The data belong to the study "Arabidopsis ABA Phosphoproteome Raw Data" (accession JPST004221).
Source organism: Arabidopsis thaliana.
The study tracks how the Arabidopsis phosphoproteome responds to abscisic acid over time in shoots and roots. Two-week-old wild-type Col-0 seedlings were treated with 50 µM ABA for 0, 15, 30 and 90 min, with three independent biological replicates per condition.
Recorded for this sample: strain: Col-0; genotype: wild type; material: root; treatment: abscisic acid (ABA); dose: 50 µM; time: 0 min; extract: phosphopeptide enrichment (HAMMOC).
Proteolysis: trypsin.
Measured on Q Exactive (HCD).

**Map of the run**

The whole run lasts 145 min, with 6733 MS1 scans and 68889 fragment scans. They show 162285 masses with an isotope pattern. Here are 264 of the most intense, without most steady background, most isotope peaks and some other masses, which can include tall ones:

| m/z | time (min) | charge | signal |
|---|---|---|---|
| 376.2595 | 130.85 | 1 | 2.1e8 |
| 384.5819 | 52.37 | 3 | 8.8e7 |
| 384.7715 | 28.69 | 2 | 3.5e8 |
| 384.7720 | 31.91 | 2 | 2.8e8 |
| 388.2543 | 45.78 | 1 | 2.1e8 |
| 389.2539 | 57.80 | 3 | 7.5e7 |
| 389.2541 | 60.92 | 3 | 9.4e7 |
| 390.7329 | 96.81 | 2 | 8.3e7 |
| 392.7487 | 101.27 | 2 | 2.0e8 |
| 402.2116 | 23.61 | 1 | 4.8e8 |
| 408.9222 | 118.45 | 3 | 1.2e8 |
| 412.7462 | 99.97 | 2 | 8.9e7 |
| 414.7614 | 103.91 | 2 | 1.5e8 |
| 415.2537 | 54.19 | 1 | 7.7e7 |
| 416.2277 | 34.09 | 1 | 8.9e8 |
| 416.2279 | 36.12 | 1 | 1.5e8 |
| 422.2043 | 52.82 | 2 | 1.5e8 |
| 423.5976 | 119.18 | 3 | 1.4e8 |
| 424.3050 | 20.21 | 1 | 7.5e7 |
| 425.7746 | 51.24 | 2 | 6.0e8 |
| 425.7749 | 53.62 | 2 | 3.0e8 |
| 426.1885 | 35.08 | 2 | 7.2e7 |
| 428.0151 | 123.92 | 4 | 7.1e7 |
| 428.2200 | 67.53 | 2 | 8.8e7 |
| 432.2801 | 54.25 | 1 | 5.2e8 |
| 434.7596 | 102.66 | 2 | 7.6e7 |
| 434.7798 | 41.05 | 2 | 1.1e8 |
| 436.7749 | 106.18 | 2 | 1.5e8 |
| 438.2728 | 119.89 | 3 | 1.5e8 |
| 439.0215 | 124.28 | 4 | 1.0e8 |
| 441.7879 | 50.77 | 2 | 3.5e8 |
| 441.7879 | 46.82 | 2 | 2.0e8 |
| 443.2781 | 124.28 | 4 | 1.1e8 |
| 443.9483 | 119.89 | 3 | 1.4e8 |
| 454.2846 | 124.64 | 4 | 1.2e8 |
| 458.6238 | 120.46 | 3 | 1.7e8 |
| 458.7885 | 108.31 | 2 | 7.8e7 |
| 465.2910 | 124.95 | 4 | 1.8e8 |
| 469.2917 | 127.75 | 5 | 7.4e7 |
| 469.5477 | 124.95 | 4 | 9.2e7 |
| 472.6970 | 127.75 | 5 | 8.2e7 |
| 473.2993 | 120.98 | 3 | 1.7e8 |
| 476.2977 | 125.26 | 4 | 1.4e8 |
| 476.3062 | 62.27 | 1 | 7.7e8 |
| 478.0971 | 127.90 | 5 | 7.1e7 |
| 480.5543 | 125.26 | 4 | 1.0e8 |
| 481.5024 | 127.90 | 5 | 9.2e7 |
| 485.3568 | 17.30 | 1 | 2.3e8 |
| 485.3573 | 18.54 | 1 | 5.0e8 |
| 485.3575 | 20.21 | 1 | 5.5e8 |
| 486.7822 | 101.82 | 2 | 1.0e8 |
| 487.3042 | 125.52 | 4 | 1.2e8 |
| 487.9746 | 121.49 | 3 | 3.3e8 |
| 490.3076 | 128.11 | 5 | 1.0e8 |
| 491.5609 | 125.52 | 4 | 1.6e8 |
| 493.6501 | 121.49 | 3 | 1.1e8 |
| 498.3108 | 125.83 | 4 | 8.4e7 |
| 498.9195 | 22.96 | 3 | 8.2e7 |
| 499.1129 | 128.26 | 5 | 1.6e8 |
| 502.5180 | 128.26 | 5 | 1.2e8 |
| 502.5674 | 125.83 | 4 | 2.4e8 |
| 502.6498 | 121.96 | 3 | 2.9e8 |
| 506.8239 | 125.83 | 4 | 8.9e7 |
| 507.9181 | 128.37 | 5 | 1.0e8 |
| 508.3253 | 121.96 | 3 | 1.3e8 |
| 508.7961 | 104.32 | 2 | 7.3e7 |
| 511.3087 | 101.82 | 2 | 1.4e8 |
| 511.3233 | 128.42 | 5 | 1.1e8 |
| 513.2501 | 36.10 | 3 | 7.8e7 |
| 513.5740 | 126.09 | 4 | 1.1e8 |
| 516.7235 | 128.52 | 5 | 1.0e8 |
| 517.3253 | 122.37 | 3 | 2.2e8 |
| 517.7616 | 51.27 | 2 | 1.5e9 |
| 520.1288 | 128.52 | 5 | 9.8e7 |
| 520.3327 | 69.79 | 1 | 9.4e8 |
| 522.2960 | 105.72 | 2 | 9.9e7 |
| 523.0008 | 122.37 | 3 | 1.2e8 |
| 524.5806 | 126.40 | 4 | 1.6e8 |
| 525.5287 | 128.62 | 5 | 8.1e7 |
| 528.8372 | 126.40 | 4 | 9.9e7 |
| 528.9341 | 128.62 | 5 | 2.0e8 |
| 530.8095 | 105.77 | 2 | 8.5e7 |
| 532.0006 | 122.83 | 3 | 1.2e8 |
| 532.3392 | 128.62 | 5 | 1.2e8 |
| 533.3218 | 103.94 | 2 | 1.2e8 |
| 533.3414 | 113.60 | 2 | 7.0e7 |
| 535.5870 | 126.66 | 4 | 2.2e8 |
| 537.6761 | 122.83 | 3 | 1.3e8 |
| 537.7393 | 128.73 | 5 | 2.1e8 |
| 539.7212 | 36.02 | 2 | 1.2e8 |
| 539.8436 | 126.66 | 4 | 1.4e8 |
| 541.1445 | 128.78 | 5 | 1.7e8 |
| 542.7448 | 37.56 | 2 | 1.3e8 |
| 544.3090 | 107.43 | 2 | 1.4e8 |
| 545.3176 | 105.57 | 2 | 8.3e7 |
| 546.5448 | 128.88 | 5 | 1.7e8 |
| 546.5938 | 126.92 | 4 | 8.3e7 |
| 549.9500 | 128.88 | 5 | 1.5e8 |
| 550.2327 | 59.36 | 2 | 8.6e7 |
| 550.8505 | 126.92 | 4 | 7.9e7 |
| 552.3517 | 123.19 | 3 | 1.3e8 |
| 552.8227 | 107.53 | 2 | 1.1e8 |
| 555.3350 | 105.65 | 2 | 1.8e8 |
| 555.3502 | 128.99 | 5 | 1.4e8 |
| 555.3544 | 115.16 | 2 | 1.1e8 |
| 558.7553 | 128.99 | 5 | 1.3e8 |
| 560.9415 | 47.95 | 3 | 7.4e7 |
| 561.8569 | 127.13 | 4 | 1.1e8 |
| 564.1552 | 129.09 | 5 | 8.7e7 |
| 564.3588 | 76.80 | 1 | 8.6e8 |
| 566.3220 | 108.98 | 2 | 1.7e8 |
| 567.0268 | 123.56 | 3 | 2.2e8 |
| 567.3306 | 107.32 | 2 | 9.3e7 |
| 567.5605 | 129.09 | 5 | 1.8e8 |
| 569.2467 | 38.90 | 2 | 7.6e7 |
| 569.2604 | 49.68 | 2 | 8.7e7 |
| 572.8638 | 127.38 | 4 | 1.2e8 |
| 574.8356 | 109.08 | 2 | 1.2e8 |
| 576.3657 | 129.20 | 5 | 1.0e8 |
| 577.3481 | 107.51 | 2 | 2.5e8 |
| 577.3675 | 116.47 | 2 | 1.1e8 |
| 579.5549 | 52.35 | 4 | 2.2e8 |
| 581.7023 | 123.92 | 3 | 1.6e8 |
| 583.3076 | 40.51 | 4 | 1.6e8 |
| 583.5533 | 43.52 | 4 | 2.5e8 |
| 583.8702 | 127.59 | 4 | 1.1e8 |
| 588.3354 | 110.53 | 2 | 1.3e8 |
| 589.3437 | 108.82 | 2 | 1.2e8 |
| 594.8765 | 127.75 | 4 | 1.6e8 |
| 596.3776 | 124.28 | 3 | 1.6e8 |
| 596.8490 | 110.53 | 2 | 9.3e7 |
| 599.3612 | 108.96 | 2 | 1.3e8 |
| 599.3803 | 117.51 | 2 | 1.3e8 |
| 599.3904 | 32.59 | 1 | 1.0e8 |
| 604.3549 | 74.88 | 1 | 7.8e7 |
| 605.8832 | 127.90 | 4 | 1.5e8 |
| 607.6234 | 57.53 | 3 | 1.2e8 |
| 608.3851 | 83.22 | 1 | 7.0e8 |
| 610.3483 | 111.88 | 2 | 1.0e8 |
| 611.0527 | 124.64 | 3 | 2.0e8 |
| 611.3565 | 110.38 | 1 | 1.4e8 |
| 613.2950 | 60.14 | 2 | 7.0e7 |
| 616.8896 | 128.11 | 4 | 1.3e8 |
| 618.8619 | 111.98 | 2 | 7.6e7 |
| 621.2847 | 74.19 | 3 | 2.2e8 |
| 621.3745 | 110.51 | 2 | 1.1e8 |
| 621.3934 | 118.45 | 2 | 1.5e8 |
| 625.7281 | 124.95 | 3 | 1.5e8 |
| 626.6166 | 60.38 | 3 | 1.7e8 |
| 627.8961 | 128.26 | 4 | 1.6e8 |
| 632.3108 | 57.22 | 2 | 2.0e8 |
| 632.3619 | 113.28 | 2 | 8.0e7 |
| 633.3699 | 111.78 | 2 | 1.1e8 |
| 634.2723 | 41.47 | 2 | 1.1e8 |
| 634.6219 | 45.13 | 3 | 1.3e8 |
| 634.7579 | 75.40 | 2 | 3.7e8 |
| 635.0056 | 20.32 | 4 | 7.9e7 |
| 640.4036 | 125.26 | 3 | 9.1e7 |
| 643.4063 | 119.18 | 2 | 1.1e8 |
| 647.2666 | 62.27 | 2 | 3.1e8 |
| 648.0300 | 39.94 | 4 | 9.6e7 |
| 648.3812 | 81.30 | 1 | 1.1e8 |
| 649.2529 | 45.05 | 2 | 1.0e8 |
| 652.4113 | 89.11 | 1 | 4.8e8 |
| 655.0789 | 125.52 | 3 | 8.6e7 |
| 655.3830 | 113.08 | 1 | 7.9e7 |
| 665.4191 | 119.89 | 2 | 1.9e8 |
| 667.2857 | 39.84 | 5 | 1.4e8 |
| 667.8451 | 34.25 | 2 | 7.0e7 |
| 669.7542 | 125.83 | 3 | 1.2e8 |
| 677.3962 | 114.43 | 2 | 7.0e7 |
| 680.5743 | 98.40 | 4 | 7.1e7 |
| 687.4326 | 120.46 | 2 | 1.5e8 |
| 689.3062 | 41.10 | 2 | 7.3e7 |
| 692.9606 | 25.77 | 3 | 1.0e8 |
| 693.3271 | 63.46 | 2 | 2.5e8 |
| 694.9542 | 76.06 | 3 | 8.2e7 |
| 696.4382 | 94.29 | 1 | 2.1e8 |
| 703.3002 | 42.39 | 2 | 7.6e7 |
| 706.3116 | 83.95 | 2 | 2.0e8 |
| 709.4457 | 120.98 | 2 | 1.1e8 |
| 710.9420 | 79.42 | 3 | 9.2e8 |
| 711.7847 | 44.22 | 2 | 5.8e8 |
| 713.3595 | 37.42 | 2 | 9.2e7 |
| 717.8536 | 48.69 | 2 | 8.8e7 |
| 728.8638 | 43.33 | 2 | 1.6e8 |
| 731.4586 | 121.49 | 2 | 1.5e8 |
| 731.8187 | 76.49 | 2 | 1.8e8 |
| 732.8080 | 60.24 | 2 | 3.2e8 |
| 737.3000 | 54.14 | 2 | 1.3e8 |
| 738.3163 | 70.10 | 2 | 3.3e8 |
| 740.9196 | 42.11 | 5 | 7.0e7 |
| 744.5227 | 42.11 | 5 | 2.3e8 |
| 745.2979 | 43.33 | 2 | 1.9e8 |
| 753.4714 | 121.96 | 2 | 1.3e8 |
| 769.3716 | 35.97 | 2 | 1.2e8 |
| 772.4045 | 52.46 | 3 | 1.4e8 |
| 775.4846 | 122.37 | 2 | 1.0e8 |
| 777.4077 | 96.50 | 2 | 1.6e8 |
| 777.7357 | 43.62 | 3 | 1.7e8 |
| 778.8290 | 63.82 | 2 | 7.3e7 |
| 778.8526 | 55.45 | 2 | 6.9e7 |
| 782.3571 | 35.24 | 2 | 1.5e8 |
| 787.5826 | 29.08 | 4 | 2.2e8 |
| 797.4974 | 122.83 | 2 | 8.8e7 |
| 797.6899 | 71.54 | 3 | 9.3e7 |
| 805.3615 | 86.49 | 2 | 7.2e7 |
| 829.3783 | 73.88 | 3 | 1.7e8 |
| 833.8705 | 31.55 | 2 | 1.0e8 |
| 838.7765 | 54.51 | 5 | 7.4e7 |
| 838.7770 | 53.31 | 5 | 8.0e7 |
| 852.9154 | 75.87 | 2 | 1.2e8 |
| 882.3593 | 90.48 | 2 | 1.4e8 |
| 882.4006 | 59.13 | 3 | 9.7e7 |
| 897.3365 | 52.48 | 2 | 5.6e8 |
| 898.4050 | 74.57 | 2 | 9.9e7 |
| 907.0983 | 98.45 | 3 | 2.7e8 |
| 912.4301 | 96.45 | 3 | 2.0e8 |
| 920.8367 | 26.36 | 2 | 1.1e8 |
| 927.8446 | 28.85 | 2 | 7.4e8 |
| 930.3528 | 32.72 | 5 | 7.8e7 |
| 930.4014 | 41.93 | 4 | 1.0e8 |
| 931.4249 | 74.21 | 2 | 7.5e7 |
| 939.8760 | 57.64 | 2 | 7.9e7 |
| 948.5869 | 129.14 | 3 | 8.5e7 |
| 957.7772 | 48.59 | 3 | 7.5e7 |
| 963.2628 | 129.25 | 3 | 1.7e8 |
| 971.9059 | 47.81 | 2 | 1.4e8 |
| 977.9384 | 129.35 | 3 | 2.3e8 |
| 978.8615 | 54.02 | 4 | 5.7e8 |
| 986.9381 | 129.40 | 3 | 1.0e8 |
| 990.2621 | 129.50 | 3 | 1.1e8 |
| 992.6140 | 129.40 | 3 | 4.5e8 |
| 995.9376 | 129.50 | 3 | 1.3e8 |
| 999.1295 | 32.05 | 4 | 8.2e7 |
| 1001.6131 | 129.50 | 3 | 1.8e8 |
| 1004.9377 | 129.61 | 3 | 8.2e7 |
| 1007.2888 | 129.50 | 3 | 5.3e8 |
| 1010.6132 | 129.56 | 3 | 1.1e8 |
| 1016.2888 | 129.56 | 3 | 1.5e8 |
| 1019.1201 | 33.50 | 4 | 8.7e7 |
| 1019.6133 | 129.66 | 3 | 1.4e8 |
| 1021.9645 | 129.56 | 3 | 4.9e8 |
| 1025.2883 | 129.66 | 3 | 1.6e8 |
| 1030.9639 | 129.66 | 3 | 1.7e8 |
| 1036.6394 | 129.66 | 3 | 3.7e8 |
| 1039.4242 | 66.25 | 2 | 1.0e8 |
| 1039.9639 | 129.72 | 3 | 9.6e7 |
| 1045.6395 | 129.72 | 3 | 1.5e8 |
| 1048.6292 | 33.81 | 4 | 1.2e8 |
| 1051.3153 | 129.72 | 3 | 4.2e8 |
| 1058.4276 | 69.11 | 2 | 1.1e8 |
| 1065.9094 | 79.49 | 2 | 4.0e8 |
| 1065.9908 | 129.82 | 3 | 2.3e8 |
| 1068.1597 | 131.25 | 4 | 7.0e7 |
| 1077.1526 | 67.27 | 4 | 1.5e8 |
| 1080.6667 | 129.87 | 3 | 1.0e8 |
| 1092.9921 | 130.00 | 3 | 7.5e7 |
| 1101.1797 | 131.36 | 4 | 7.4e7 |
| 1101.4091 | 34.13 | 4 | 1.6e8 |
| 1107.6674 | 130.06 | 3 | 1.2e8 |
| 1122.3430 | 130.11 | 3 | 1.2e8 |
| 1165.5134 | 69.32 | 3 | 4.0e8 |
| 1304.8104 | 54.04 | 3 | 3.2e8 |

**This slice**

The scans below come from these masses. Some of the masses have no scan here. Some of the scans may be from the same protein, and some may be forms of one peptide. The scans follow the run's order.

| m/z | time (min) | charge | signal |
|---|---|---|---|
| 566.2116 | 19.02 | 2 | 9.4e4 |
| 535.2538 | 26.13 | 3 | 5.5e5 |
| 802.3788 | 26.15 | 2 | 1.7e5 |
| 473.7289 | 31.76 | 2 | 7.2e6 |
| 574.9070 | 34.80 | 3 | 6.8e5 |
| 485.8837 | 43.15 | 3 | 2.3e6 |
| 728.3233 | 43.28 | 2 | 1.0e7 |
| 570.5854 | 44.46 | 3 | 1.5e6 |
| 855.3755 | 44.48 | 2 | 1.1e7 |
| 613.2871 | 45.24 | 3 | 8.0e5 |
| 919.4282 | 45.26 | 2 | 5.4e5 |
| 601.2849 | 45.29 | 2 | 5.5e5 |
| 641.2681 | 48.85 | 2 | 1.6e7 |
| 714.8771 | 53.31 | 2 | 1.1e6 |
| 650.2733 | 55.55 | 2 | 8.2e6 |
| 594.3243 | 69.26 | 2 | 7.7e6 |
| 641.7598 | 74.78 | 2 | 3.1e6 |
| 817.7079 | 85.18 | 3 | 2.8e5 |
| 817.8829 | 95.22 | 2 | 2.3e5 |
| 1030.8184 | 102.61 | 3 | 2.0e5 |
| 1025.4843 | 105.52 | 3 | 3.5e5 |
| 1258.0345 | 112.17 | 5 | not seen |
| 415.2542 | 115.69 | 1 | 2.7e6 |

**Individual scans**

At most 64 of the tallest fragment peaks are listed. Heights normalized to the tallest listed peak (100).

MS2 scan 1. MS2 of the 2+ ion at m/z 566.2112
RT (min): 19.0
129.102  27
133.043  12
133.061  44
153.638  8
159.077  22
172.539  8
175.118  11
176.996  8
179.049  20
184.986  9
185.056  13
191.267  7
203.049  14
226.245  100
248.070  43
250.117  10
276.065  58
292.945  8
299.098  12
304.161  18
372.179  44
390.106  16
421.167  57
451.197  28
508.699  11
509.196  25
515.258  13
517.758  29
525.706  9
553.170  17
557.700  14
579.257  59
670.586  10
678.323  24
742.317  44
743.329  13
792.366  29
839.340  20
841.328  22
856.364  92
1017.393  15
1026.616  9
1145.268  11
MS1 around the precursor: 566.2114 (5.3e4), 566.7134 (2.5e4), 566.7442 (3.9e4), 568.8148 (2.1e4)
Assigned peaks: y1+ +R at 175.12, y2+ +E at 304.16, y3+ +M[Oxidation] at 451.20, y4+ +Q at 579.26, y5+ +Y at 742.32, y6+ +N at 856.36, y7++ +C[Carbamidomethyl] at 508.70, b2+ +N[Deamidated]C[Carbamidomethyl] at 276.07, b3+ +N at 390.11, b4+ +Y at 553.17, y4-CH4SO+ at 515.26, y5-CH4SO+ at 678.32, y6-CH4SO+ at 792.37, y6-NH3+ at 839.34, a2+ at 248.07, p-NH3++ at 557.70, immonium C(cam) at 133.04
Putative peptide: N[Deamidated]C[Carbamidomethyl]NYQM[Oxidation]ER, 0.99

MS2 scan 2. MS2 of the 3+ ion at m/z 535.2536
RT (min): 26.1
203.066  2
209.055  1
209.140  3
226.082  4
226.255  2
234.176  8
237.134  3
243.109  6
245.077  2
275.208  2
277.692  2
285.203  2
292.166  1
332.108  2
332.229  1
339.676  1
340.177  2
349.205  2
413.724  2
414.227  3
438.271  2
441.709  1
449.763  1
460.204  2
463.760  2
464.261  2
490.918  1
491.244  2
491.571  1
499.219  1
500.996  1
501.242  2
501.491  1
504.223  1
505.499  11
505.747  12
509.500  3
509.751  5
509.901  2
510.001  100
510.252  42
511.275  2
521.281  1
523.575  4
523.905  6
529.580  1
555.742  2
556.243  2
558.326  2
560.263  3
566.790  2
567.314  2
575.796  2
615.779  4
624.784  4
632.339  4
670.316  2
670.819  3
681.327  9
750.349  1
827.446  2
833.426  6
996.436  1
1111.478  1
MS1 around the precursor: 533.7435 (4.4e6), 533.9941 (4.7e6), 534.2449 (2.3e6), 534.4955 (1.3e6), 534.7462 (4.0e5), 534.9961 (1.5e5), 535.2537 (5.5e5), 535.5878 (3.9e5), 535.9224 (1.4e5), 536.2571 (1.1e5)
Assigned peaks: y2+ +KK at 275.21, y3+ +G at 332.23, y5+ +PE at 558.33, y8++ +GHS[Phospho] at 460.20, y10++ +SI at 560.26, y11++ +E at 624.78, y12++ +L at 681.33, b2+ +NQ at 243.11, y10-H3PO4++ at 511.28, y11-H3PO4++ at 575.80, y11-H2O++ at 615.78, y12-H3PO4++ at 632.34, b2-NH3+ at 226.08, p-NH3+++ at 529.58
Putative peptide: NQLESIGHS[Phospho]PEGKK, 0.85

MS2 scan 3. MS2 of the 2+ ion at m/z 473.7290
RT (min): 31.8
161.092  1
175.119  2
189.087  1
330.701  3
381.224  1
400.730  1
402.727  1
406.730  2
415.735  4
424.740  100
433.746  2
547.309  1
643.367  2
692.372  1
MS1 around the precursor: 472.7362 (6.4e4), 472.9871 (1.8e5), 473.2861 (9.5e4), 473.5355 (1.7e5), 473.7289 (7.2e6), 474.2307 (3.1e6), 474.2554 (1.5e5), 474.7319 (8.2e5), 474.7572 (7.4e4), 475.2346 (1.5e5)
Assigned peaks: y1+ +R at 175.12, b2+ +ST at 189.09, y4-H3PO4+ at 547.31, y5-H3PO4++ at 330.70, y6-H3PO4++ at 381.22, a2+ at 161.09, p-H3PO4++ at 424.74
Putative peptide: STIS[Phospho]FRR, 0.99

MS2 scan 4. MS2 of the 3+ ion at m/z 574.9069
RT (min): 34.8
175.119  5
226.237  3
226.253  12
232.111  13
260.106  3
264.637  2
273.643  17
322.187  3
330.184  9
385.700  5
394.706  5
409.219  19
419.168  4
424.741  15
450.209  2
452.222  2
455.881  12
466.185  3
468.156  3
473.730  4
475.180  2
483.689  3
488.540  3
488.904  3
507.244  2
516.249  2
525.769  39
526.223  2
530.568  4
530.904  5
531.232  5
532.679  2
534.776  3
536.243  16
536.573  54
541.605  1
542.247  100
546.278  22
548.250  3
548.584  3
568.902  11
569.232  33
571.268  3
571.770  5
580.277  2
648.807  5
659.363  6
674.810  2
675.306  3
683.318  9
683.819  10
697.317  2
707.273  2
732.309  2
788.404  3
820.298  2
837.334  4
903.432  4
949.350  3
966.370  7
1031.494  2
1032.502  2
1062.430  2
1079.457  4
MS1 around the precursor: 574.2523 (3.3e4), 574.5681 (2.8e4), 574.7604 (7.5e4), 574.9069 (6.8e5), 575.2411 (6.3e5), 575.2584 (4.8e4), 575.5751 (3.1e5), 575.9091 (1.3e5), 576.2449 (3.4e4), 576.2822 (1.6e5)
Assigned peaks: y1+ +R at 175.12, y2+ +F at 322.19, y3+ +S at 409.22, y4+ +H at 546.28, y4++ at 273.64, y5+ +L at 659.36, y5++ at 330.18, y6+ +E at 788.40, y6++ at 394.71, y7+ +D at 903.43, y7++ at 452.22, y8+ +Q at 1031.49, y8++ at 516.25, y9++ +Q at 580.28, y10++ +H at 648.81, y11++ +S[Phospho] at 732.31, y11+++ at 488.54, b2+ +C[Carbamidomethyl]V at 260.11, b7++ at 468.16, b8++ +E at 532.68, y4-H2O++ at 264.64, y6-H2O++ at 385.70, y8-H2O++ at 507.24, y9-H2O++ at 571.27, y9-NH3++ at 571.77, y11-H3PO4++ at 683.32, b4-H3PO4+ at 466.19, b7-H3PO4+ at 837.33, b7-H3PO4++ at 419.17, b8-H3PO4+ at 966.37, b8-H3PO4++ at 483.69, b9-H3PO4+ at 1079.46, a2+ at 232.11, p-H3PO4+++ at 542.25, p-H2O+++ at 568.90, p-NH3+++ at 569.23, y11-H3PO4++ M+1 at 683.82, y8+ M+1 at 1032.50
Putative peptide: C[Carbamidomethyl]VS[Phospho]HQQDELHSFR, 0.99

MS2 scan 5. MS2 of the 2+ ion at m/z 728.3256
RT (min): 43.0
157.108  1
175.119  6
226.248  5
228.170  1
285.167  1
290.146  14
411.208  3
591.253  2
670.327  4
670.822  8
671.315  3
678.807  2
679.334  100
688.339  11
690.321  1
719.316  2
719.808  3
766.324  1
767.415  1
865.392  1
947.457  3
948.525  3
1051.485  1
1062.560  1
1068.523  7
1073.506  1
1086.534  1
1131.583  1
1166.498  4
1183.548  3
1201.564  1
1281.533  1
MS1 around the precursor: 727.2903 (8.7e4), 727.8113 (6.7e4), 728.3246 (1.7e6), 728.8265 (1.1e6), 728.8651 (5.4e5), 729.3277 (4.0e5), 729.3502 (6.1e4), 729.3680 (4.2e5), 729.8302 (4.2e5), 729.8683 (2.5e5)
Assigned peaks: y1+ +R at 175.12, y2+ +D at 290.15, y4+ +WD at 591.25, y5+ +V at 690.32, y8+ +SGI at 947.46, b2+ +RQ at 285.17, b7+ at 766.32, b8+ +V at 865.39, b10+ +WD at 1166.50, b11+ +D at 1281.53, y1-H2O+ at 157.11, y10-H3PO4+ at 1073.51, y11-H3PO4+ at 1201.56, b4-H3PO4+ at 411.21, b8-H3PO4+ at 767.42, b10-H3PO4+ at 1068.52, b11-H3PO4+ at 1183.55, p-H3PO4++ at 679.33, p-H2O++ at 719.32, p-NH3++ at 719.81
Putative peptide: RQGS[Phospho]SGIVWDDR, 0.95

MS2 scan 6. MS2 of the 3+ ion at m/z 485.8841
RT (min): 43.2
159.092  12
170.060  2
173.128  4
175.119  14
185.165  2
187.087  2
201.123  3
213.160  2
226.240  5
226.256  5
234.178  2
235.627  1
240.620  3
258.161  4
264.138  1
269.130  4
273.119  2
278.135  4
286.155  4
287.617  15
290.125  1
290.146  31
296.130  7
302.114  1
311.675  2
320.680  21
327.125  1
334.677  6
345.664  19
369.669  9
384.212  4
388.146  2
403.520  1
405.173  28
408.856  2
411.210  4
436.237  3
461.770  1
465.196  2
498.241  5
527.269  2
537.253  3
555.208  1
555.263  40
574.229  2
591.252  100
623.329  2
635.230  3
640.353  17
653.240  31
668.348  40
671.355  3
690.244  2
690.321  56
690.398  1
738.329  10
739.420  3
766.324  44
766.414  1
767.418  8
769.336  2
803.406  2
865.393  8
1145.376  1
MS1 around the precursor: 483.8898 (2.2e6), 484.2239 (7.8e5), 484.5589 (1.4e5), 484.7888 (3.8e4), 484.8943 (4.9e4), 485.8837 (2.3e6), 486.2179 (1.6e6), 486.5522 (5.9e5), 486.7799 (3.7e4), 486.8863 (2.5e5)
The same neutral mass as scan 5, in a different charge state and at about the same time. Recurring here: that scan's b7+, b8+, y1+, y2+, y4+ and y5+.
Assigned peaks: y1+ +R at 175.12, y2+ +D at 290.15, y3+ +D at 405.17, y4+ +W at 591.25, y4++ at 296.13, y5+ +V at 690.32, y5++ at 345.66, y6+ +I at 803.41, b6+ at 653.24, b6++ at 327.13, b7+ +I at 766.32, b8+ +V at 865.39, y2-NH3+ at 273.12, y3-NH3+ at 388.15, y4-NH3+ at 574.23, y4-NH3++ at 287.62, y10-H3PO4++ at 537.25, b4-H3PO4+ at 411.21, b5-H3PO4+ at 498.24, b6-H3PO4+ at 555.26, b6-H2O+ at 635.23, b6-H3PO4++ at 278.14, b7-H3PO4+ at 668.35, b7-H3PO4++ at 334.68, b8-H3PO4+ at 767.42, b8-H3PO4++ at 384.21, a7+ at 738.33, internal-IV-CO at 185.17, internal-IV at 213.16, internal-VW-CO at 258.16, internal-VW at 286.16, internal-WD at 302.11, immonium W at 159.09
Putative peptide: RQGS[Phospho]SGIVWDDR, 0.85; RQGSS[Phospho]GIVWDDR, 0.10

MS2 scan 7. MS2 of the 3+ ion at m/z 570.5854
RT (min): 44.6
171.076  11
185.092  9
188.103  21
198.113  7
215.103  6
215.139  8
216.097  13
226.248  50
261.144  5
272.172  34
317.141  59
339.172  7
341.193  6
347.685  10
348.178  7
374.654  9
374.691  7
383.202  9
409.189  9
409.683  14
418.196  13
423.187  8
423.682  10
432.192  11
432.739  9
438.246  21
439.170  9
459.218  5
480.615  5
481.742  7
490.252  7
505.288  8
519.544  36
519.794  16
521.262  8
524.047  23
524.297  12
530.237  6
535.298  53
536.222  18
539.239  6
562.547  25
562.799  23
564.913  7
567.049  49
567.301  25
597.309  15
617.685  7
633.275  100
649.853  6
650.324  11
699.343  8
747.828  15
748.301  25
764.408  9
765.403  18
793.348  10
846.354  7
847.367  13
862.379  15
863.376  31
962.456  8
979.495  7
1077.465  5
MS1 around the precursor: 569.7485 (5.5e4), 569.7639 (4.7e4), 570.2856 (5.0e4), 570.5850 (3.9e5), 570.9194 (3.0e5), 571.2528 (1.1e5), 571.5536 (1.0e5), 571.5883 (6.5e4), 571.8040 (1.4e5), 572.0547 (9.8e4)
Assigned peaks: y2+ +PR at 272.17, y3+ +S[Phospho] at 439.17, y4+ +P at 536.22, y5+ +P at 633.28, y5++ at 317.14, y6+ +D at 748.30, y6++ at 374.65, y7+ +V at 847.37, y13++ at 747.83, b2+ +NT at 216.10, b8+ at 863.38, b8++ at 432.19, b10+ +VD at 1077.47, b10++ at 539.24, y3-H3PO4+ at 341.19, y4-H3PO4+ at 438.25, y5-H3PO4+ at 535.30, y6-H3PO4+ at 650.32, b6-H3PO4+ at 597.31, b7-H3PO4++ at 347.69, b8-H3PO4+ at 765.40, b8-NH3+ at 846.35, b8-H3PO4++ at 383.20, b8-H2O++ at 423.19, b8-NH3++ at 423.68, b9-H3PO4++ at 432.74, b10-H3PO4+ at 979.50, b10-H3PO4++ at 490.25, b10-H2O++ at 530.24, a2+ at 188.10, p-NH3+++ at 564.91, internal-VD at 215.10
Putative peptide: NTGRVS[Phospho]PAVDPPS[Phospho]PR, 0.99

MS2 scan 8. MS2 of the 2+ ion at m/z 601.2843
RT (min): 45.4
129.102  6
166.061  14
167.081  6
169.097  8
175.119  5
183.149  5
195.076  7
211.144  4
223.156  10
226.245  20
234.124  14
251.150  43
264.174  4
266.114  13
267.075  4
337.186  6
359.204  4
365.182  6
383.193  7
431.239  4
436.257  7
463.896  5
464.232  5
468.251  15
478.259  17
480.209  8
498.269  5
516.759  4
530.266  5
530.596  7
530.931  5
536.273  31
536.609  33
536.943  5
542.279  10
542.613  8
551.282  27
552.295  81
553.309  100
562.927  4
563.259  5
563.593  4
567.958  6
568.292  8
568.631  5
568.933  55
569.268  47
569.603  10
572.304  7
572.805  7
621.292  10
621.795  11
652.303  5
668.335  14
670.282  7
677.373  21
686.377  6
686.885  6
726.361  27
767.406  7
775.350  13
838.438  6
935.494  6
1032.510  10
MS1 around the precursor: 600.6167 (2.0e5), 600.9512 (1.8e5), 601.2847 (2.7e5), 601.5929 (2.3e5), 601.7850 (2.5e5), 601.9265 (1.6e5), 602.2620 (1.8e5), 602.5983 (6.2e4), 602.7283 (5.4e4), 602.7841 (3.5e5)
Assigned peaks: y1+ +R at 175.12, y3+ +SP at 359.20, y5+ +PP at 553.31, y6+ +D at 668.34, y7+ +V at 767.41, y8+ +A at 838.44, y9+ +P at 935.49, y9++ at 468.25, b2+ +VS[Phospho] at 267.08, b2-H3PO4+ at 169.10, b4-H3PO4+ at 337.19, b5-H3PO4+ at 436.26, b6-H3PO4+ at 551.28, p-H3PO4++ at 552.30, internal-PAVD at 383.19
Putative peptide: VS[Phospho]PAVDPPSPR, 0.99

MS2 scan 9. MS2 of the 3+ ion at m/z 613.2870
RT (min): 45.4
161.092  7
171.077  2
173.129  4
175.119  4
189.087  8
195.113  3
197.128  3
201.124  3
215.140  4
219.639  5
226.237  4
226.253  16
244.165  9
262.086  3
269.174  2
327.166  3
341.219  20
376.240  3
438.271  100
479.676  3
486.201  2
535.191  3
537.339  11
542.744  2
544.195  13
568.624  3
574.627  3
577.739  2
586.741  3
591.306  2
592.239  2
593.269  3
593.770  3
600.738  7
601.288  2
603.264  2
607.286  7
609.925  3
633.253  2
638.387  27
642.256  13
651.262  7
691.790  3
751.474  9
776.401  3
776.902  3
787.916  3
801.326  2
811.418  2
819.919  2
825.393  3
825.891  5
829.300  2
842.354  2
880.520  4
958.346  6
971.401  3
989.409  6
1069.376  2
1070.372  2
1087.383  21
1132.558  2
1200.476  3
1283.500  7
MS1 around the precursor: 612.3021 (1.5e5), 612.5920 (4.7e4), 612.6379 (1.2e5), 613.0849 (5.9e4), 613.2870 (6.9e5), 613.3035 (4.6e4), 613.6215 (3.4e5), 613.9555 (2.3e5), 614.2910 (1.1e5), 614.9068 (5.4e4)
Assigned peaks: y2+ +PK at 244.17, y3+ +P at 341.22, y4+ +P at 438.27, y4++ at 219.64, y5+ +V at 537.34, y5++ at 269.17, y6+ +T at 638.39, y7+ +L at 751.47, y7++ at 376.24, y8+ +E at 880.52, y14++ at 825.39, b2+ +TS at 189.09, b7+ at 829.30, b8+ +E at 958.35, b8++ at 479.68, b9+ +E at 1087.38, b9++ at 544.20, b10+ +L at 1200.48, b10++ at 600.74, b11++ +T at 651.26, y14-H3PO4++ at 776.40, y15-H3PO4++ at 819.92, b2-H2O+ at 171.08, b9-H3PO4+ at 989.41, b9-H2O+ at 1069.38, b9-H2O++ at 535.19, b11-H2O+ at 1283.50, b11-H2O++ at 642.26, b12-H2O++ at 691.79, a2+ at 161.09, p-H2O+++ at 607.29, internal-TV-CO at 173.13, internal-PP at 195.11, internal-VP at 197.13, internal-TV at 201.12, internal-LT at 215.14, y14-H3PO4++ M+1 at 776.90, y14++ M+1 at 825.89, b9-H2O+ M+1 at 1070.37
Putative peptide: TSSEKS[Phospho]EEELTVPPPK, 0.60; TSS[Phospho]EKSEEELTVPPPK, 0.40

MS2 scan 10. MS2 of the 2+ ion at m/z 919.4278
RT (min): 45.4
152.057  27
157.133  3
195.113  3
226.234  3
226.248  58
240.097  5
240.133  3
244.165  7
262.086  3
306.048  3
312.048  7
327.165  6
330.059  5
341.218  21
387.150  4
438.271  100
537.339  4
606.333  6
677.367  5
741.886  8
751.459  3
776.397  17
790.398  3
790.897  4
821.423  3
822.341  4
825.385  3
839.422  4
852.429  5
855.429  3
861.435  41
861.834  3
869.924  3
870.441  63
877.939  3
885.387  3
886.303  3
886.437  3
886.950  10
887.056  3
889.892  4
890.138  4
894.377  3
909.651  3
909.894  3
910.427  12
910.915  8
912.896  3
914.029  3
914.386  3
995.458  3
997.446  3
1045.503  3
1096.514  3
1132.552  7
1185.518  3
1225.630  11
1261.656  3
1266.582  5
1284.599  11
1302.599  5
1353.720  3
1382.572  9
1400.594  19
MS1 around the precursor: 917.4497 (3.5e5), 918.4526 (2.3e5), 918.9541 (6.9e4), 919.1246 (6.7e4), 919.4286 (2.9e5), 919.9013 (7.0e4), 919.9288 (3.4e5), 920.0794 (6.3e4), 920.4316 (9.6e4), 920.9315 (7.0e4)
Assigned peaks: y2+ +PK at 244.17, y3+ +P at 341.22, y4+ +P at 438.27, y5+ +V at 537.34, y11+ at 1225.63, y12+ +K at 1353.72, y12++ at 677.37, y13++ +E at 741.89, y14++ +S[Phospho] at 825.39, y14-H3PO4++ at 776.40, b4-H3PO4+ at 387.15, b12-H3PO4+ at 1302.60, b12-H2O+ at 1382.57, p-H3PO4++ at 870.44, p-H2O++ at 910.43, p-NH3++ at 910.92, internal-PP at 195.11
Putative peptide: TSS[Phospho]EKSEEELTVPPPK, 0.98

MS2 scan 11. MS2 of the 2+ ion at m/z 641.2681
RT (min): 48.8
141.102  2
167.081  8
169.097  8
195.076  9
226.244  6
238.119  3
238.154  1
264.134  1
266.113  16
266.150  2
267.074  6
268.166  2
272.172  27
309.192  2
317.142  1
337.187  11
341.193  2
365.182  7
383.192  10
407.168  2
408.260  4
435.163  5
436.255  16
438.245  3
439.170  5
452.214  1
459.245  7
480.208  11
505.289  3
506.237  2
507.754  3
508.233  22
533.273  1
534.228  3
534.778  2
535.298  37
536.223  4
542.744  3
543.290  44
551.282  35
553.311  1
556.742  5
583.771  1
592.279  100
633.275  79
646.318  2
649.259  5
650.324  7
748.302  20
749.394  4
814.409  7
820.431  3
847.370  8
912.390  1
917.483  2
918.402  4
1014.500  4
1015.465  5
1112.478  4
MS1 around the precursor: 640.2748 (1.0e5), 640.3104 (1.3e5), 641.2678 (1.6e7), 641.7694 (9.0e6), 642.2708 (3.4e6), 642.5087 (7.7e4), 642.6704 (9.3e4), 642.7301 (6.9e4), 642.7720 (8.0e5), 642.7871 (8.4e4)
Against scan 8, this peptide measures about 79.97 Da heavier. Recurring here: that scan's b2+. Shifted by that mass: that scan's y3+ to 439.17, y5+ to 633.28, y6+ to 748.30, y7+ to 847.37, y8+ to 918.40.
Assigned peaks: y2+ +PR at 272.17, y3+ +S[Phospho] at 439.17, y4+ +P at 536.22, y5+ +P at 633.28, y5++ at 317.14, y6+ +D at 748.30, y7+ +V at 847.37, y8+ +A at 918.40, y9+ +P at 1015.47, y9++ at 508.23, b2+ +VS[Phospho] at 267.07, b4+ +PA at 435.16, b5+ +V at 534.23, b6+ +D at 649.26, y3-H3PO4+ at 341.19, y4-H3PO4+ at 438.25, y5-H3PO4+ at 535.30, y6-H3PO4+ at 650.32, y7-H3PO4+ at 749.39, y8-H3PO4+ at 820.43, y9-H3PO4+ at 917.48, y9-H3PO4++ at 459.25, y10-H3PO4++ at 542.74, b2-H3PO4+ at 169.10, b3-H3PO4+ at 266.15, b4-H3PO4+ at 337.19, b5-H3PO4+ at 436.26, b6-H3PO4+ at 551.28, b9-H3PO4+ at 912.39, a4+ at 407.17, a5+ at 506.24, p-H3PO4++ at 592.28, internal-PAV at 268.17, internal-PAVD at 383.19
Putative peptide: VS[Phospho]PAVDPPS[Phospho]PR, 0.99

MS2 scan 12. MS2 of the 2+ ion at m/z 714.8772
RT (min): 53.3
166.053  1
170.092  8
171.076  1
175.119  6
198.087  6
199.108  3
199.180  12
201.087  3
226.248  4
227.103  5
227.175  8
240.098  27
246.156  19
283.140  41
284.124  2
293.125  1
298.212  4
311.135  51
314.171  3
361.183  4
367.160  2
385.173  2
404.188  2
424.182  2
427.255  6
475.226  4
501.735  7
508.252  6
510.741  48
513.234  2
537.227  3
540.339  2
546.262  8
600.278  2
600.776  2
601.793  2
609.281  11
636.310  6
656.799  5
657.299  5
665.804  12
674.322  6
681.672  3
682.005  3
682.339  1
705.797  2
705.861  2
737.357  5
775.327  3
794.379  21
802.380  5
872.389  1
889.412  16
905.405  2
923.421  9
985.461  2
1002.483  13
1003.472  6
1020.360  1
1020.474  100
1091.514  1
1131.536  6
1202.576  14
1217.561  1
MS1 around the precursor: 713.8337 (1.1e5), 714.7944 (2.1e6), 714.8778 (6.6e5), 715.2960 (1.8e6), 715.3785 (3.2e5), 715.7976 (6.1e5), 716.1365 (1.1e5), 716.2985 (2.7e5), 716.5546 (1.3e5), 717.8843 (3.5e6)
Assigned peaks: y1+ +R at 175.12, y3+ +ND at 404.19, y4+ +A at 475.23, y5+ +A at 546.26, y6+ +Q at 674.32, y7+ +Q at 802.38, y8+ +S at 889.41, y10+ +EL at 1131.54, y11+ +A at 1202.58, y11++ at 601.79, b2+ +LI at 227.18, b3+ +A at 298.21, b4+ +E at 427.26, b5+ +L at 540.34, y6-NH3+ at 657.30, y8-NH3+ at 872.39, y9-NH3+ at 985.46, a2+ at 199.18, internal-IAE at 314.17
Putative peptide: LIAELSQQAANDR, 0.99

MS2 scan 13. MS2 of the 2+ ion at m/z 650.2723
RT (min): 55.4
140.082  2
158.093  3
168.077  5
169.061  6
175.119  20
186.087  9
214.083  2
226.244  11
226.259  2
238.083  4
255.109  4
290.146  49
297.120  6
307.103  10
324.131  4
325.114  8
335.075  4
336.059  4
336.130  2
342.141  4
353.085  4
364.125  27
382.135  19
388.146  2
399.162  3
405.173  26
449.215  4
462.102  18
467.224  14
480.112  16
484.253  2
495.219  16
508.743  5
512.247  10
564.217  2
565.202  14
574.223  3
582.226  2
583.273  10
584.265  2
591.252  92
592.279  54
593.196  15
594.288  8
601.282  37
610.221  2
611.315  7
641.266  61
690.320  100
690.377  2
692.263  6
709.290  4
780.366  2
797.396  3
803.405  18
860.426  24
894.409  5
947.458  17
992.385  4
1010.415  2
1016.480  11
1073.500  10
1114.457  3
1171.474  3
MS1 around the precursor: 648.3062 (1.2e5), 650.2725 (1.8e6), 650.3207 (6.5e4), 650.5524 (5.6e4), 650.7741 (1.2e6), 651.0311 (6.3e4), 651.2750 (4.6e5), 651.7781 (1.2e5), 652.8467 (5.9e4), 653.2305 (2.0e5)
Against scan 6, this peptide measures about 156.10 Da lighter. Shared peaks include that scan's y1+, y2+, y3+, y4+, y5+ and y6+. Moved by the same mass: scan 6's b7+ to 610.22 (b6+ here), b8+ to 709.29 (b7+ here).
Assigned peaks: y1+ +R at 175.12, y2+ +D at 290.15, y3+ +D at 405.17, y4+ +W at 591.25, y5+ +V at 690.32, y6+ +I at 803.41, y7+ +G at 860.43, y8+ +S at 947.46, y9+ +S[Phospho] at 1114.46, y10+ +G at 1171.47, b2+ +QG at 186.09, b3+ +S[Phospho] at 353.09, b6+ +SGI at 610.22, b7+ +V at 709.29, y3-NH3+ at 388.15, y4-NH3+ at 574.22, y9-H3PO4+ at 1016.48, y9-H3PO4++ at 508.74, y10-H3PO4+ at 1073.50, b2-H2O+ at 168.08, b2-NH3+ at 169.06, b3-H3PO4+ at 255.11, b3-H2O+ at 335.08, b3-NH3+ at 336.06, b4-H3PO4+ at 342.14, b5-H3PO4+ at 399.16, b5-NH3+ at 480.11, b6-H3PO4+ at 512.25, b6-NH3+ at 593.20, b7-H3PO4+ at 611.32, b7-NH3+ at 692.26, b8-H3PO4+ at 797.40, b9-H2O+ at 992.39, a2+ at 158.09, a6+ at 582.23, p-H3PO4++ at 601.28, p-H2O++ at 641.27
Putative peptide: QGS[Phospho]SGIVWDDR, 0.99

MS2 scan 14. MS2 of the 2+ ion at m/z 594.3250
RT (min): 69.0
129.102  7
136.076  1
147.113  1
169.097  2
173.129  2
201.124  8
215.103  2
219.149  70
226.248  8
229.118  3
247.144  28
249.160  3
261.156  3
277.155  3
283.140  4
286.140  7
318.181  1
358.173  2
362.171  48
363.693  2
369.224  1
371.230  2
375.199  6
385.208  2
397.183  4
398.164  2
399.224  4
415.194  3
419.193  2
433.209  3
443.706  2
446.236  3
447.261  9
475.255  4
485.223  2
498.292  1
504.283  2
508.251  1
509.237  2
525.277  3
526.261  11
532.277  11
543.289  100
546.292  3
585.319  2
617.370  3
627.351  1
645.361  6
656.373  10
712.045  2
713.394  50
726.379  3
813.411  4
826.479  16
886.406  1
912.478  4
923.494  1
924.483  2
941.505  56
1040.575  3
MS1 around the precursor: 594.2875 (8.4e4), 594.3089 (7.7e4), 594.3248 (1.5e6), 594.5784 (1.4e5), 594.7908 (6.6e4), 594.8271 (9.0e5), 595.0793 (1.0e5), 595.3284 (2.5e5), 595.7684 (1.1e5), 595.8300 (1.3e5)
Assigned peaks: y1+ +K at 147.11, y2+ +N at 261.16, y3+ +N at 375.20, y4+ +A at 446.24, y5+ +P at 543.29, y6+ +I at 656.37, y7+ +G at 713.39, y8+ +I at 826.48, y9+ +D at 941.51, y10+ +V at 1040.58, b2+ +FV at 247.14, b3+ +D at 362.17, b4+ +I at 475.26, b5+ +G at 532.28, b6+ +I at 645.36, y1-H2O+ at 129.10, y3-NH3+ at 358.17, y5-NH3+ at 526.26, y9-H2O+ at 923.49, y9-NH3+ at 924.48, b6-H2O+ at 627.35, a2+ at 219.15, a4+ at 447.26, a5+ at 504.28, a6+ at 617.37, p-H2O++ at 585.32, internal-PA at 169.10, internal-DI-CO at 201.12, internal-VD at 215.10, internal-DI at 229.12, internal-PAN at 283.14, internal-DIG at 286.14, internal-VDIG at 385.21, internal-PANN at 397.18, internal-DIGI at 399.22
Putative peptide: FVDIGIPANNK, 0.99

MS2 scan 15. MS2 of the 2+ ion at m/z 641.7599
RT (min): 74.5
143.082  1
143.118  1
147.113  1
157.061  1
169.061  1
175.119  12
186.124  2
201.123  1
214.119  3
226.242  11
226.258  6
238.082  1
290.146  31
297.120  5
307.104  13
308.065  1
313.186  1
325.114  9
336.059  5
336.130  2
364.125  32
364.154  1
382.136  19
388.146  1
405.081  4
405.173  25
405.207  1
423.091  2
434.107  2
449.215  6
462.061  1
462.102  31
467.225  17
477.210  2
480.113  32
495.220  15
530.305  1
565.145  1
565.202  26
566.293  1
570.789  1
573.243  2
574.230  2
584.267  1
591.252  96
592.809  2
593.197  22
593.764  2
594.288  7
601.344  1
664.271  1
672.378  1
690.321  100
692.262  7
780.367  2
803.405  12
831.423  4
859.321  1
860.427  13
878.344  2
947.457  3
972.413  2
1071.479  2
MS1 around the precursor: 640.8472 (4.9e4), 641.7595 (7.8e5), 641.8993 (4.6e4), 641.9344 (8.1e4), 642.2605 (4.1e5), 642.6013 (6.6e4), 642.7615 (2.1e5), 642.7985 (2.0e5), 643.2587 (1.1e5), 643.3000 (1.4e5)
Relative to scan 13, this peptide measures about 17.02 Da lighter. Recurring here: that scan's y1+, y2+, y3+, y4+, y5+, y6+, y7+ and y8+. Shifted by that mass: that scan's b2+ to 169.06, b3+ to 336.06, b6+ to 593.20, b7+ to 692.26.
Assigned peaks: y1+ +R at 175.12, y2+ +D at 290.15, y3+ +D at 405.17, y4+ +W at 591.25, y5+ +V at 690.32, y6+ +I at 803.41, y7+ +G at 860.43, y8+ +S at 947.46, b2+ +[Gln->pyro-Glu]-QG at 169.06, b3+ +S[Phospho] at 336.06, b4+ +S at 423.09, b5+ +G at 480.11, b6+ +I at 593.20, b7+ +V at 692.26, b8+ +W at 878.34, y3-NH3+ at 388.15, y4-H2O+ at 573.24, y4-NH3+ at 574.23, b3-H3PO4+ at 238.08, b4-H3PO4+ at 325.11, b4-H2O+ at 405.08, b5-H3PO4+ at 382.14, b5-H2O+ at 462.10, b6-H3PO4+ at 495.22, b7-H3PO4+ at 594.29, b8-H3PO4+ at 780.37, a3+ at 308.07, a6+ at 565.20, a7+ at 664.27
Putative peptide: [Gln->pyro-Glu]-QGS[Phospho]SGIVWDDR, 0.99

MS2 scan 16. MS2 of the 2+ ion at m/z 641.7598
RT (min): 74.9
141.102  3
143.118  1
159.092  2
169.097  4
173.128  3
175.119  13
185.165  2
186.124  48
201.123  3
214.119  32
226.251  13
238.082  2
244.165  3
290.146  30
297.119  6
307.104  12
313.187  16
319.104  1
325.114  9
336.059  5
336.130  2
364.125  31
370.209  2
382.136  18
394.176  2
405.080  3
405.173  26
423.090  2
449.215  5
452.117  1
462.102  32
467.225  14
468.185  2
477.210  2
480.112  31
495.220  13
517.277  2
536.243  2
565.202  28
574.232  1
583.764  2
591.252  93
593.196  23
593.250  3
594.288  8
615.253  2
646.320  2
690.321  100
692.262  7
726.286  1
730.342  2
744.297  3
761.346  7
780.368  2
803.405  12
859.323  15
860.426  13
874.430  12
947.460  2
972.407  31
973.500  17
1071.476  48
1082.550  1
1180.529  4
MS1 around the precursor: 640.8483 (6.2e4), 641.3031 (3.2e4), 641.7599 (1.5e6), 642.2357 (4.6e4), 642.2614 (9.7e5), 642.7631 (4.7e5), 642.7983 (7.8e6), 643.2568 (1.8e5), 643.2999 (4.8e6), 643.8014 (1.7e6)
The same precursor as scan 15 and at about the same time. Shared peaks include that scan's y1+, y2+, y3+, y4+, y5+, y6+, y7+ and y8+.
Assigned peaks: y1+ +R at 175.12, y2+ +D at 290.15, y3+ +D at 405.17, y4+ +W at 591.25, y5+ +V at 690.32, y6+ +I at 803.41, y7+ +G at 860.43, y8+ +S at 947.46, b3+ +[Gln->pyro-Glu]-QGS[Phospho] at 336.06, b4+ +S at 423.09, b5+ +G at 480.11, b6+ +I at 593.20, b7+ +V at 692.26, b3-H3PO4+ at 238.08, b4-H3PO4+ at 325.11, b4-H2O+ at 405.08, b5-H3PO4+ at 382.14, b5-H2O+ at 462.10, b6-H3PO4+ at 495.22, b7-H3PO4+ at 594.29, b8-H3PO4+ at 780.37, a5+ at 452.12, a6+ at 565.20, immonium W at 159.09
Putative peptide: [Gln->pyro-Glu]-QGS[Phospho]SGIVWDDR, 0.99

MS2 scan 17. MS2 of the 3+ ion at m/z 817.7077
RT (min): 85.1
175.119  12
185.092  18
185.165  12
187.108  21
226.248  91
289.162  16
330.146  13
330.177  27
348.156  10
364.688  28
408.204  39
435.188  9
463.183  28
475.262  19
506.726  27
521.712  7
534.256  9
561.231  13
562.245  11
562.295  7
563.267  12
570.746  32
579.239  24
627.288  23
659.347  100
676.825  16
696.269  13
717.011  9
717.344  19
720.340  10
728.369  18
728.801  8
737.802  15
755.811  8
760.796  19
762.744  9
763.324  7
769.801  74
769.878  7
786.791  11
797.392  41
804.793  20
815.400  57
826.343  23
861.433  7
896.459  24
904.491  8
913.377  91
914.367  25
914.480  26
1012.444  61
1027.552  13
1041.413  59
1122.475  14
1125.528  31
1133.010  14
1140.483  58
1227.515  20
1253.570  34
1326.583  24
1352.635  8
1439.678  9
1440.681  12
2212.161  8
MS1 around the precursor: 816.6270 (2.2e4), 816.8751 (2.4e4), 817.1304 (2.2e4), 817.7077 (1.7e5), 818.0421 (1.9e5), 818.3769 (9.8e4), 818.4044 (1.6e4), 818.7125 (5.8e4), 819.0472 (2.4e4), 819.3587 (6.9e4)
Assigned peaks: y1+ +R at 175.12, y2+ +N at 289.16, y4+ +SV at 475.26, y5+ +S at 562.30, y6+ +P at 659.35, y6++ at 330.18, y7+ +S[Phospho] at 826.34, y8+ +S at 913.38, y9+ +V at 1012.44, y9++ at 506.73, y10+ +I at 1125.53, y10++ at 563.27, y21++ at 1133.01, b2+ +SV at 187.11, b5+ +PSY at 534.26, b12+ at 1227.52, b13+ +V at 1326.58, b14+ +I at 1439.68, y7-H3PO4+ at 728.37, y7-H3PO4++ at 364.69, y8-H3PO4+ at 815.40, y8-H3PO4++ at 408.20, y10-H3PO4+ at 1027.55, internal-PS at 185.09, internal-PSY-H2O at 330.15, internal-PSY at 348.16, internal-PSYS at 435.19, internal-PSYD at 463.18, internal-PSYSGS at 579.24, b14+ M+1 at 1440.68
Putative peptide: SVPSYSGSPSYDVIVSS[Phospho]PSSVNR, 0.99

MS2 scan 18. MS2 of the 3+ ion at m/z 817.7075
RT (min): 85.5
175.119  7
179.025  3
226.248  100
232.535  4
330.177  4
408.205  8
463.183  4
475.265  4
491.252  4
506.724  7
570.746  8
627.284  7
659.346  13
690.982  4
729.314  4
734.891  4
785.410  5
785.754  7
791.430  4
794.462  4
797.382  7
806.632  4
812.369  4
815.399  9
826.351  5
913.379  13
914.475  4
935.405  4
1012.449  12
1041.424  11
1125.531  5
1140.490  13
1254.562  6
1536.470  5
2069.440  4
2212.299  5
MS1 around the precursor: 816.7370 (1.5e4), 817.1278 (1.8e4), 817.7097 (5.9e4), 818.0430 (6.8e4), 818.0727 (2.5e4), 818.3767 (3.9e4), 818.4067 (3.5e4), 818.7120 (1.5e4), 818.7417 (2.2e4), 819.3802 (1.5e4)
The same precursor as scan 17 and at about the same time. The peaks in common include that scan's y4+, y6+, y6++, y7+, y8+, y9+, y9++ and y10+.
Assigned peaks: y1+ +R at 175.12, y4+ +SVN at 475.27, y6+ +PS at 659.35, y6++ at 330.18, y7+ +S[Phospho] at 826.35, y8+ +S at 913.38, y9+ +V at 1012.45, y9++ at 506.72, y10+ +I at 1125.53, y8-H3PO4+ at 815.40, y8-H3PO4++ at 408.21, y9-H3PO4+ at 914.48, internal-PSYD at 463.18, internal-YDVI at 491.25
Putative peptide: SVPSYSGSPSYDVIVSS[Phospho]PSSVNR, 0.90

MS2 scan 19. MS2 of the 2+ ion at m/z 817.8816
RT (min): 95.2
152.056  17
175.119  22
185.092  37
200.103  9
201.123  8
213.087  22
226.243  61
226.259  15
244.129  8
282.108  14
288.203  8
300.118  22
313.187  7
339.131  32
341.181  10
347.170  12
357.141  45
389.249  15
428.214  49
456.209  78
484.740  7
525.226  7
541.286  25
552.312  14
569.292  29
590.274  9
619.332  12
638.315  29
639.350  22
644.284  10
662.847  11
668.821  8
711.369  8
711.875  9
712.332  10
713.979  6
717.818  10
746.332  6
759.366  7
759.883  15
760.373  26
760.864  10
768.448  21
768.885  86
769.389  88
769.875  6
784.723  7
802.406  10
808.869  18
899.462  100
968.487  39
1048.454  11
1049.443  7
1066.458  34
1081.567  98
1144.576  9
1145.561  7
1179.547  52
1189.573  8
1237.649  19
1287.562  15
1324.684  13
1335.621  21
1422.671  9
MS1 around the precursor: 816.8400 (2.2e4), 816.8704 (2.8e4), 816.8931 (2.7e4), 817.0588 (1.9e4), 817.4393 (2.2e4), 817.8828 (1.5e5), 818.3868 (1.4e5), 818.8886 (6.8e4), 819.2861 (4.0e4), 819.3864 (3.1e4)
Assigned peaks: y1+ +R at 175.12, y2+ +L at 288.20, y3+ +T at 389.25, y4+ +Y at 552.31, y5+ +S at 639.35, y6+ +Y at 802.41, y7+ +P at 899.46, y8+ +S[Phospho] at 1066.46, y9+ +L at 1179.55, y9++ at 590.27, y11+ +GV at 1335.62, y12+ +S at 1422.67, b2+ +DP at 213.09, b3+ +S at 300.12, b4+ +G at 357.14, b5+ +V at 456.21, b6+ +L at 569.29, y8-H3PO4+ at 968.49, y8-H2O+ at 1048.45, y8-NH3+ at 1049.44, y8-H3PO4++ at 484.74, y8-NH3++ at 525.23, y9-H3PO4+ at 1081.57, y9-H3PO4++ at 541.29, y11-H3PO4+ at 1237.65, y11-H3PO4++ at 619.33, y12-H3PO4+ at 1324.68, y12-H3PO4++ at 662.85, y13-H3PO4++ at 711.37, b3-H2O+ at 282.11, b4-H2O+ at 339.13, b7-H3PO4+ at 638.32, a2+ at 185.09, a5+ at 428.21, p-H3PO4++ at 768.89, p-H2O++ at 808.87, internal-SGV at 244.13, internal-PSGV at 341.18, y13-H3PO4++ M+1 at 711.88, p-H3PO4++ M+1 at 769.39
Putative peptide: DPSGVLS[Phospho]PYSYTLR, 0.99

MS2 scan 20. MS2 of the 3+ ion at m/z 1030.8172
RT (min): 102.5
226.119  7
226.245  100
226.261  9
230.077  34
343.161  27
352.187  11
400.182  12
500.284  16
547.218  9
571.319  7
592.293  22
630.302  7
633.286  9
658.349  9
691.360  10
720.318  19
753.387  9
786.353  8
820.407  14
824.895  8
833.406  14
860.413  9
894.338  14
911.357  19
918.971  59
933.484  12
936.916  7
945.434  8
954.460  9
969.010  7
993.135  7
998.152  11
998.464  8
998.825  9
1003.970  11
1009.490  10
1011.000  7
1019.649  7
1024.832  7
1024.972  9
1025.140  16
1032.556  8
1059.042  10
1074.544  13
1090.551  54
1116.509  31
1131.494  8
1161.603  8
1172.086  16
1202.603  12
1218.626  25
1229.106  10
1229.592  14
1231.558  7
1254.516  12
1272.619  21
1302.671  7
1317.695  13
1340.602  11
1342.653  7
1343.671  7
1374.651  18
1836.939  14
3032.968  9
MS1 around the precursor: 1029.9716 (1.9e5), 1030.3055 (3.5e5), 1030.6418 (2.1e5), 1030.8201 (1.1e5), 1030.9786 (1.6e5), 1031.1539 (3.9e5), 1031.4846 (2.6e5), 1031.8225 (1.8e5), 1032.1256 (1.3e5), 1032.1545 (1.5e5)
Assigned peaks: y6+ at 592.29, y7+ +V at 691.36, y8+ +E at 820.41, y9+ +L at 933.48, y10+ +V at 1032.56, y11+ +E at 1161.60, y12+ +G at 1218.63, y13+ +V at 1317.70, y18+ at 1836.94, y18++ at 918.97, y21++ +PM[Oxidation]V at 1090.55, y22++ +Y at 1172.09, y23++ +N at 1229.11, y24++ +S at 1272.62, y26++ +GM[Oxidation] at 1374.65, y27+++ +L at 954.46, b2+ +ND at 230.08, b3+ +L at 343.16, b4+ +G at 400.18, b5+ +M[Oxidation] at 547.22, b8+ +SNY at 911.36, b11+ +PM[Oxidation]V at 1254.52, b17++ at 936.92, y26-CH4SO++ at 1342.65, b8-NH3+ at 894.34, p-CH4SO+++ at 1009.49, p-NH3+++ at 1025.14
Putative peptide: NDLGM[Oxidation]SNYPM[Oxidation]VPGHEVVGEVLEVGSDVSK, 0.99

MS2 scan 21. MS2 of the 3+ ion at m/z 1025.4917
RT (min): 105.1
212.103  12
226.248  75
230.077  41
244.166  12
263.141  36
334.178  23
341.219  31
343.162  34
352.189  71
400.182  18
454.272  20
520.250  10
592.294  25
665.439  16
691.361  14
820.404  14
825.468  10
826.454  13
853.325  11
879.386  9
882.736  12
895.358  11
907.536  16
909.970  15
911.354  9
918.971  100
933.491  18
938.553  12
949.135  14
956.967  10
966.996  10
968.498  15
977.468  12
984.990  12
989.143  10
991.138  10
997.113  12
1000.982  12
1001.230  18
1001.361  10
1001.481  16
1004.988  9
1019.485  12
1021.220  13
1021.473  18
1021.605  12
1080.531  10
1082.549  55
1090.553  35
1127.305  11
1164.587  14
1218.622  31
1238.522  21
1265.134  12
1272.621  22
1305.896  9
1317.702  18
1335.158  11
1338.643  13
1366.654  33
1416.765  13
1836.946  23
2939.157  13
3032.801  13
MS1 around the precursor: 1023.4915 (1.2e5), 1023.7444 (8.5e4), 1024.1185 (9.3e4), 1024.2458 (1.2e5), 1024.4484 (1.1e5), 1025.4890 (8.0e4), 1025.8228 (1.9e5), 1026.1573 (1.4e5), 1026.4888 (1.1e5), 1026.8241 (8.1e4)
Compared with scan 20, the neutral mass is about 15.98 Da lighter. The peaks in common include that scan's y8+, y9+, y12+, y13+, y18+, y18++, y21++ and y24++. Shifted by that mass, divided by the ion's charge: scan 20's b11+ to 1238.52, y26++ to 1366.65, y27+++ to 949.14.
Assigned peaks: y6+ at 592.29, y7+ +V at 691.36, y8+ +E at 820.40, y9+ +L at 933.49, y12+ +GEV at 1218.62, y13+ +V at 1317.70, y14+ +V at 1416.77, y18+ at 1836.95, y18++ at 918.97, y19++ +V at 968.50, y21++ +PM[Oxidation] at 1090.55, y24++ +SNY at 1272.62, y26++ +GM at 1366.65, y27+++ +L at 949.14, b2+ +ND at 230.08, b3+ +L at 343.16, b4+ +G at 400.18, b8+ at 895.36, b11+ +PM[Oxidation]V at 1238.52, b16++ at 879.39, y18-H2O++ at 909.97, p-H2O+++ at 1019.49, internal-PGHEV at 520.25
Putative peptide: NDLGMSNYPM[Oxidation]VPGHEVVGEVLEVGSDVSK, 0.95

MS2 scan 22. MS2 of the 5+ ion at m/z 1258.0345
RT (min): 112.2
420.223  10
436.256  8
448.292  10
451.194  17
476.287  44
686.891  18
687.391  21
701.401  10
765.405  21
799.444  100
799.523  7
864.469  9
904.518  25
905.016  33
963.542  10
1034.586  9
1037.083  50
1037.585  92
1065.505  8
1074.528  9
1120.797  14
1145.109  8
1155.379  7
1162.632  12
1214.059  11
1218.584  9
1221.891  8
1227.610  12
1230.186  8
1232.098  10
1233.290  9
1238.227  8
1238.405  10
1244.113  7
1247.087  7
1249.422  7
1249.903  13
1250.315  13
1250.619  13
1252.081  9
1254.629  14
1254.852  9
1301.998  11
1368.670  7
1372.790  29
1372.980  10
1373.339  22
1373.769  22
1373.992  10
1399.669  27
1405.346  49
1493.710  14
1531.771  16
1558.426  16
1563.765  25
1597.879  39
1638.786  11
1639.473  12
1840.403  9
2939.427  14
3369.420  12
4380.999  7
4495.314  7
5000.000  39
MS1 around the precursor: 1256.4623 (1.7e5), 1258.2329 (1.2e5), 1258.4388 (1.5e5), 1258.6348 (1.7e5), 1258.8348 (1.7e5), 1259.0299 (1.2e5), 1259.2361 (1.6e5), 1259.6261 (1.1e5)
Assigned peaks: none
Putative peptide: not identified

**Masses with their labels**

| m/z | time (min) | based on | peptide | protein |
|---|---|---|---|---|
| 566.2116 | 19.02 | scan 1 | N[Deamidated]C[Carbamidomethyl]NYQM[Oxidation]ER | RPSaA (or a close relative) |
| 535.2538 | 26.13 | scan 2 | NQLESIGHS[Phospho]PEGKK | Prolamin-like domain-containing protein (A0A654G7U9) |
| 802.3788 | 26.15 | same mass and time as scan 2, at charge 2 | NQLESIGHS[Phospho]PEGKK | Prolamin-like domain-containing protein (A0A654G7U9) |
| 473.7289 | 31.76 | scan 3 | STIS[Phospho]FRR | At1g80180 (or a close relative) |
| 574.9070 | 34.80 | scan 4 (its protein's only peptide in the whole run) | C[Carbamidomethyl]VS[Phospho]HQQDELHSFR | Extracellular ligand-gated ion channel protein (DUF3537) (Q9LPT3) (rests on one peptide) |
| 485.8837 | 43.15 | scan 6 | RQGS[Phospho]SGIVWDDR (site uncertain) | At1g80180 |
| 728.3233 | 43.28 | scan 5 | RQGS[Phospho]SGIVWDDR | At1g80180 |
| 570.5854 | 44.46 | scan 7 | NTGRVS[Phospho]PAVDPPS[Phospho]PR | At1g80180 |
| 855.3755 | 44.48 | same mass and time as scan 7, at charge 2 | NTGRVS[Phospho]PAVDPPS[Phospho]PR | At1g80180 |
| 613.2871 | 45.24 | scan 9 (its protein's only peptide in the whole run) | TSSEKS[Phospho]EEELTVPPPK (site uncertain) | Actin cross-linking protein (DUF569) (Q9CAS2) (rests on one peptide) |
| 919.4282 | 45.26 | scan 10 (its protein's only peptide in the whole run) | TSS[Phospho]EKSEEELTVPPPK | Actin cross-linking protein (DUF569) (Q9CAS2) (rests on one peptide) |
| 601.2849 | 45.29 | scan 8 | VS[Phospho]PAVDPPSPR | At1g80180 (or a close relative) |
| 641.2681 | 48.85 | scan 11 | VS[Phospho]PAVDPPS[Phospho]PR | At1g80180 (or a close relative) |
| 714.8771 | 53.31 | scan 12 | LIAELSQQAANDR | At1g80180 |
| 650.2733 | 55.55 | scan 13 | QGS[Phospho]SGIVWDDR | At1g80180 |
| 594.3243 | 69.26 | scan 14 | FVDIGIPANNK | RPSaA (or a close relative) |
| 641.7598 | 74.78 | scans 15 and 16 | [Gln->pyro-Glu]-QGS[Phospho]SGIVWDDR | At1g80180 |
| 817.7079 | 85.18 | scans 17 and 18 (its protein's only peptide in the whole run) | SVPSYSGSPSYDVIVSS[Phospho]PSSVNR | hypothetical protein (A0A5S9W8G6) (rests on one peptide) |
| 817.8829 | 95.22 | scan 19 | DPSGVLS[Phospho]PYSYTLR | CAD4 |
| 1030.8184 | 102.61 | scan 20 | NDLGM[Oxidation]SNYPM[Oxidation]VPGHEVVGEVLEVGSDVSK | CAD4 |
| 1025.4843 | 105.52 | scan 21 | NDLGMSNYPM[Oxidation]VPGHEVVGEVLEVGSDVSK | CAD4 |
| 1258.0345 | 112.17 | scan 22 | not assigned | - |
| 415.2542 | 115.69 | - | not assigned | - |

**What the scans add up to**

- Scans 1 and 14: 2 peptides of Small ribosomal subunit protein uS2z (RPSaA, Q08682). These scans cover residues 33-40 and 160-170 of its 298 residues. Each could also come from a close relative.
- Scans 3, 5, 6, 7, 8, 11, 12, 13, 15 and 16: 6 peptides of MAPK kinase substrate protein At1g80180 (At1g80180, Q9SSC1). These scans cover residues 7-37 and 93-107 of its 138 residues. 2 of the peptides could also come from a close relative.
- Scans 19, 20 and 21: 2 peptides of Cinnamyl alcohol dehydrogenase 4 (CAD4, P48523). These scans cover residues 18-31 and 57-85 of its 365 residues.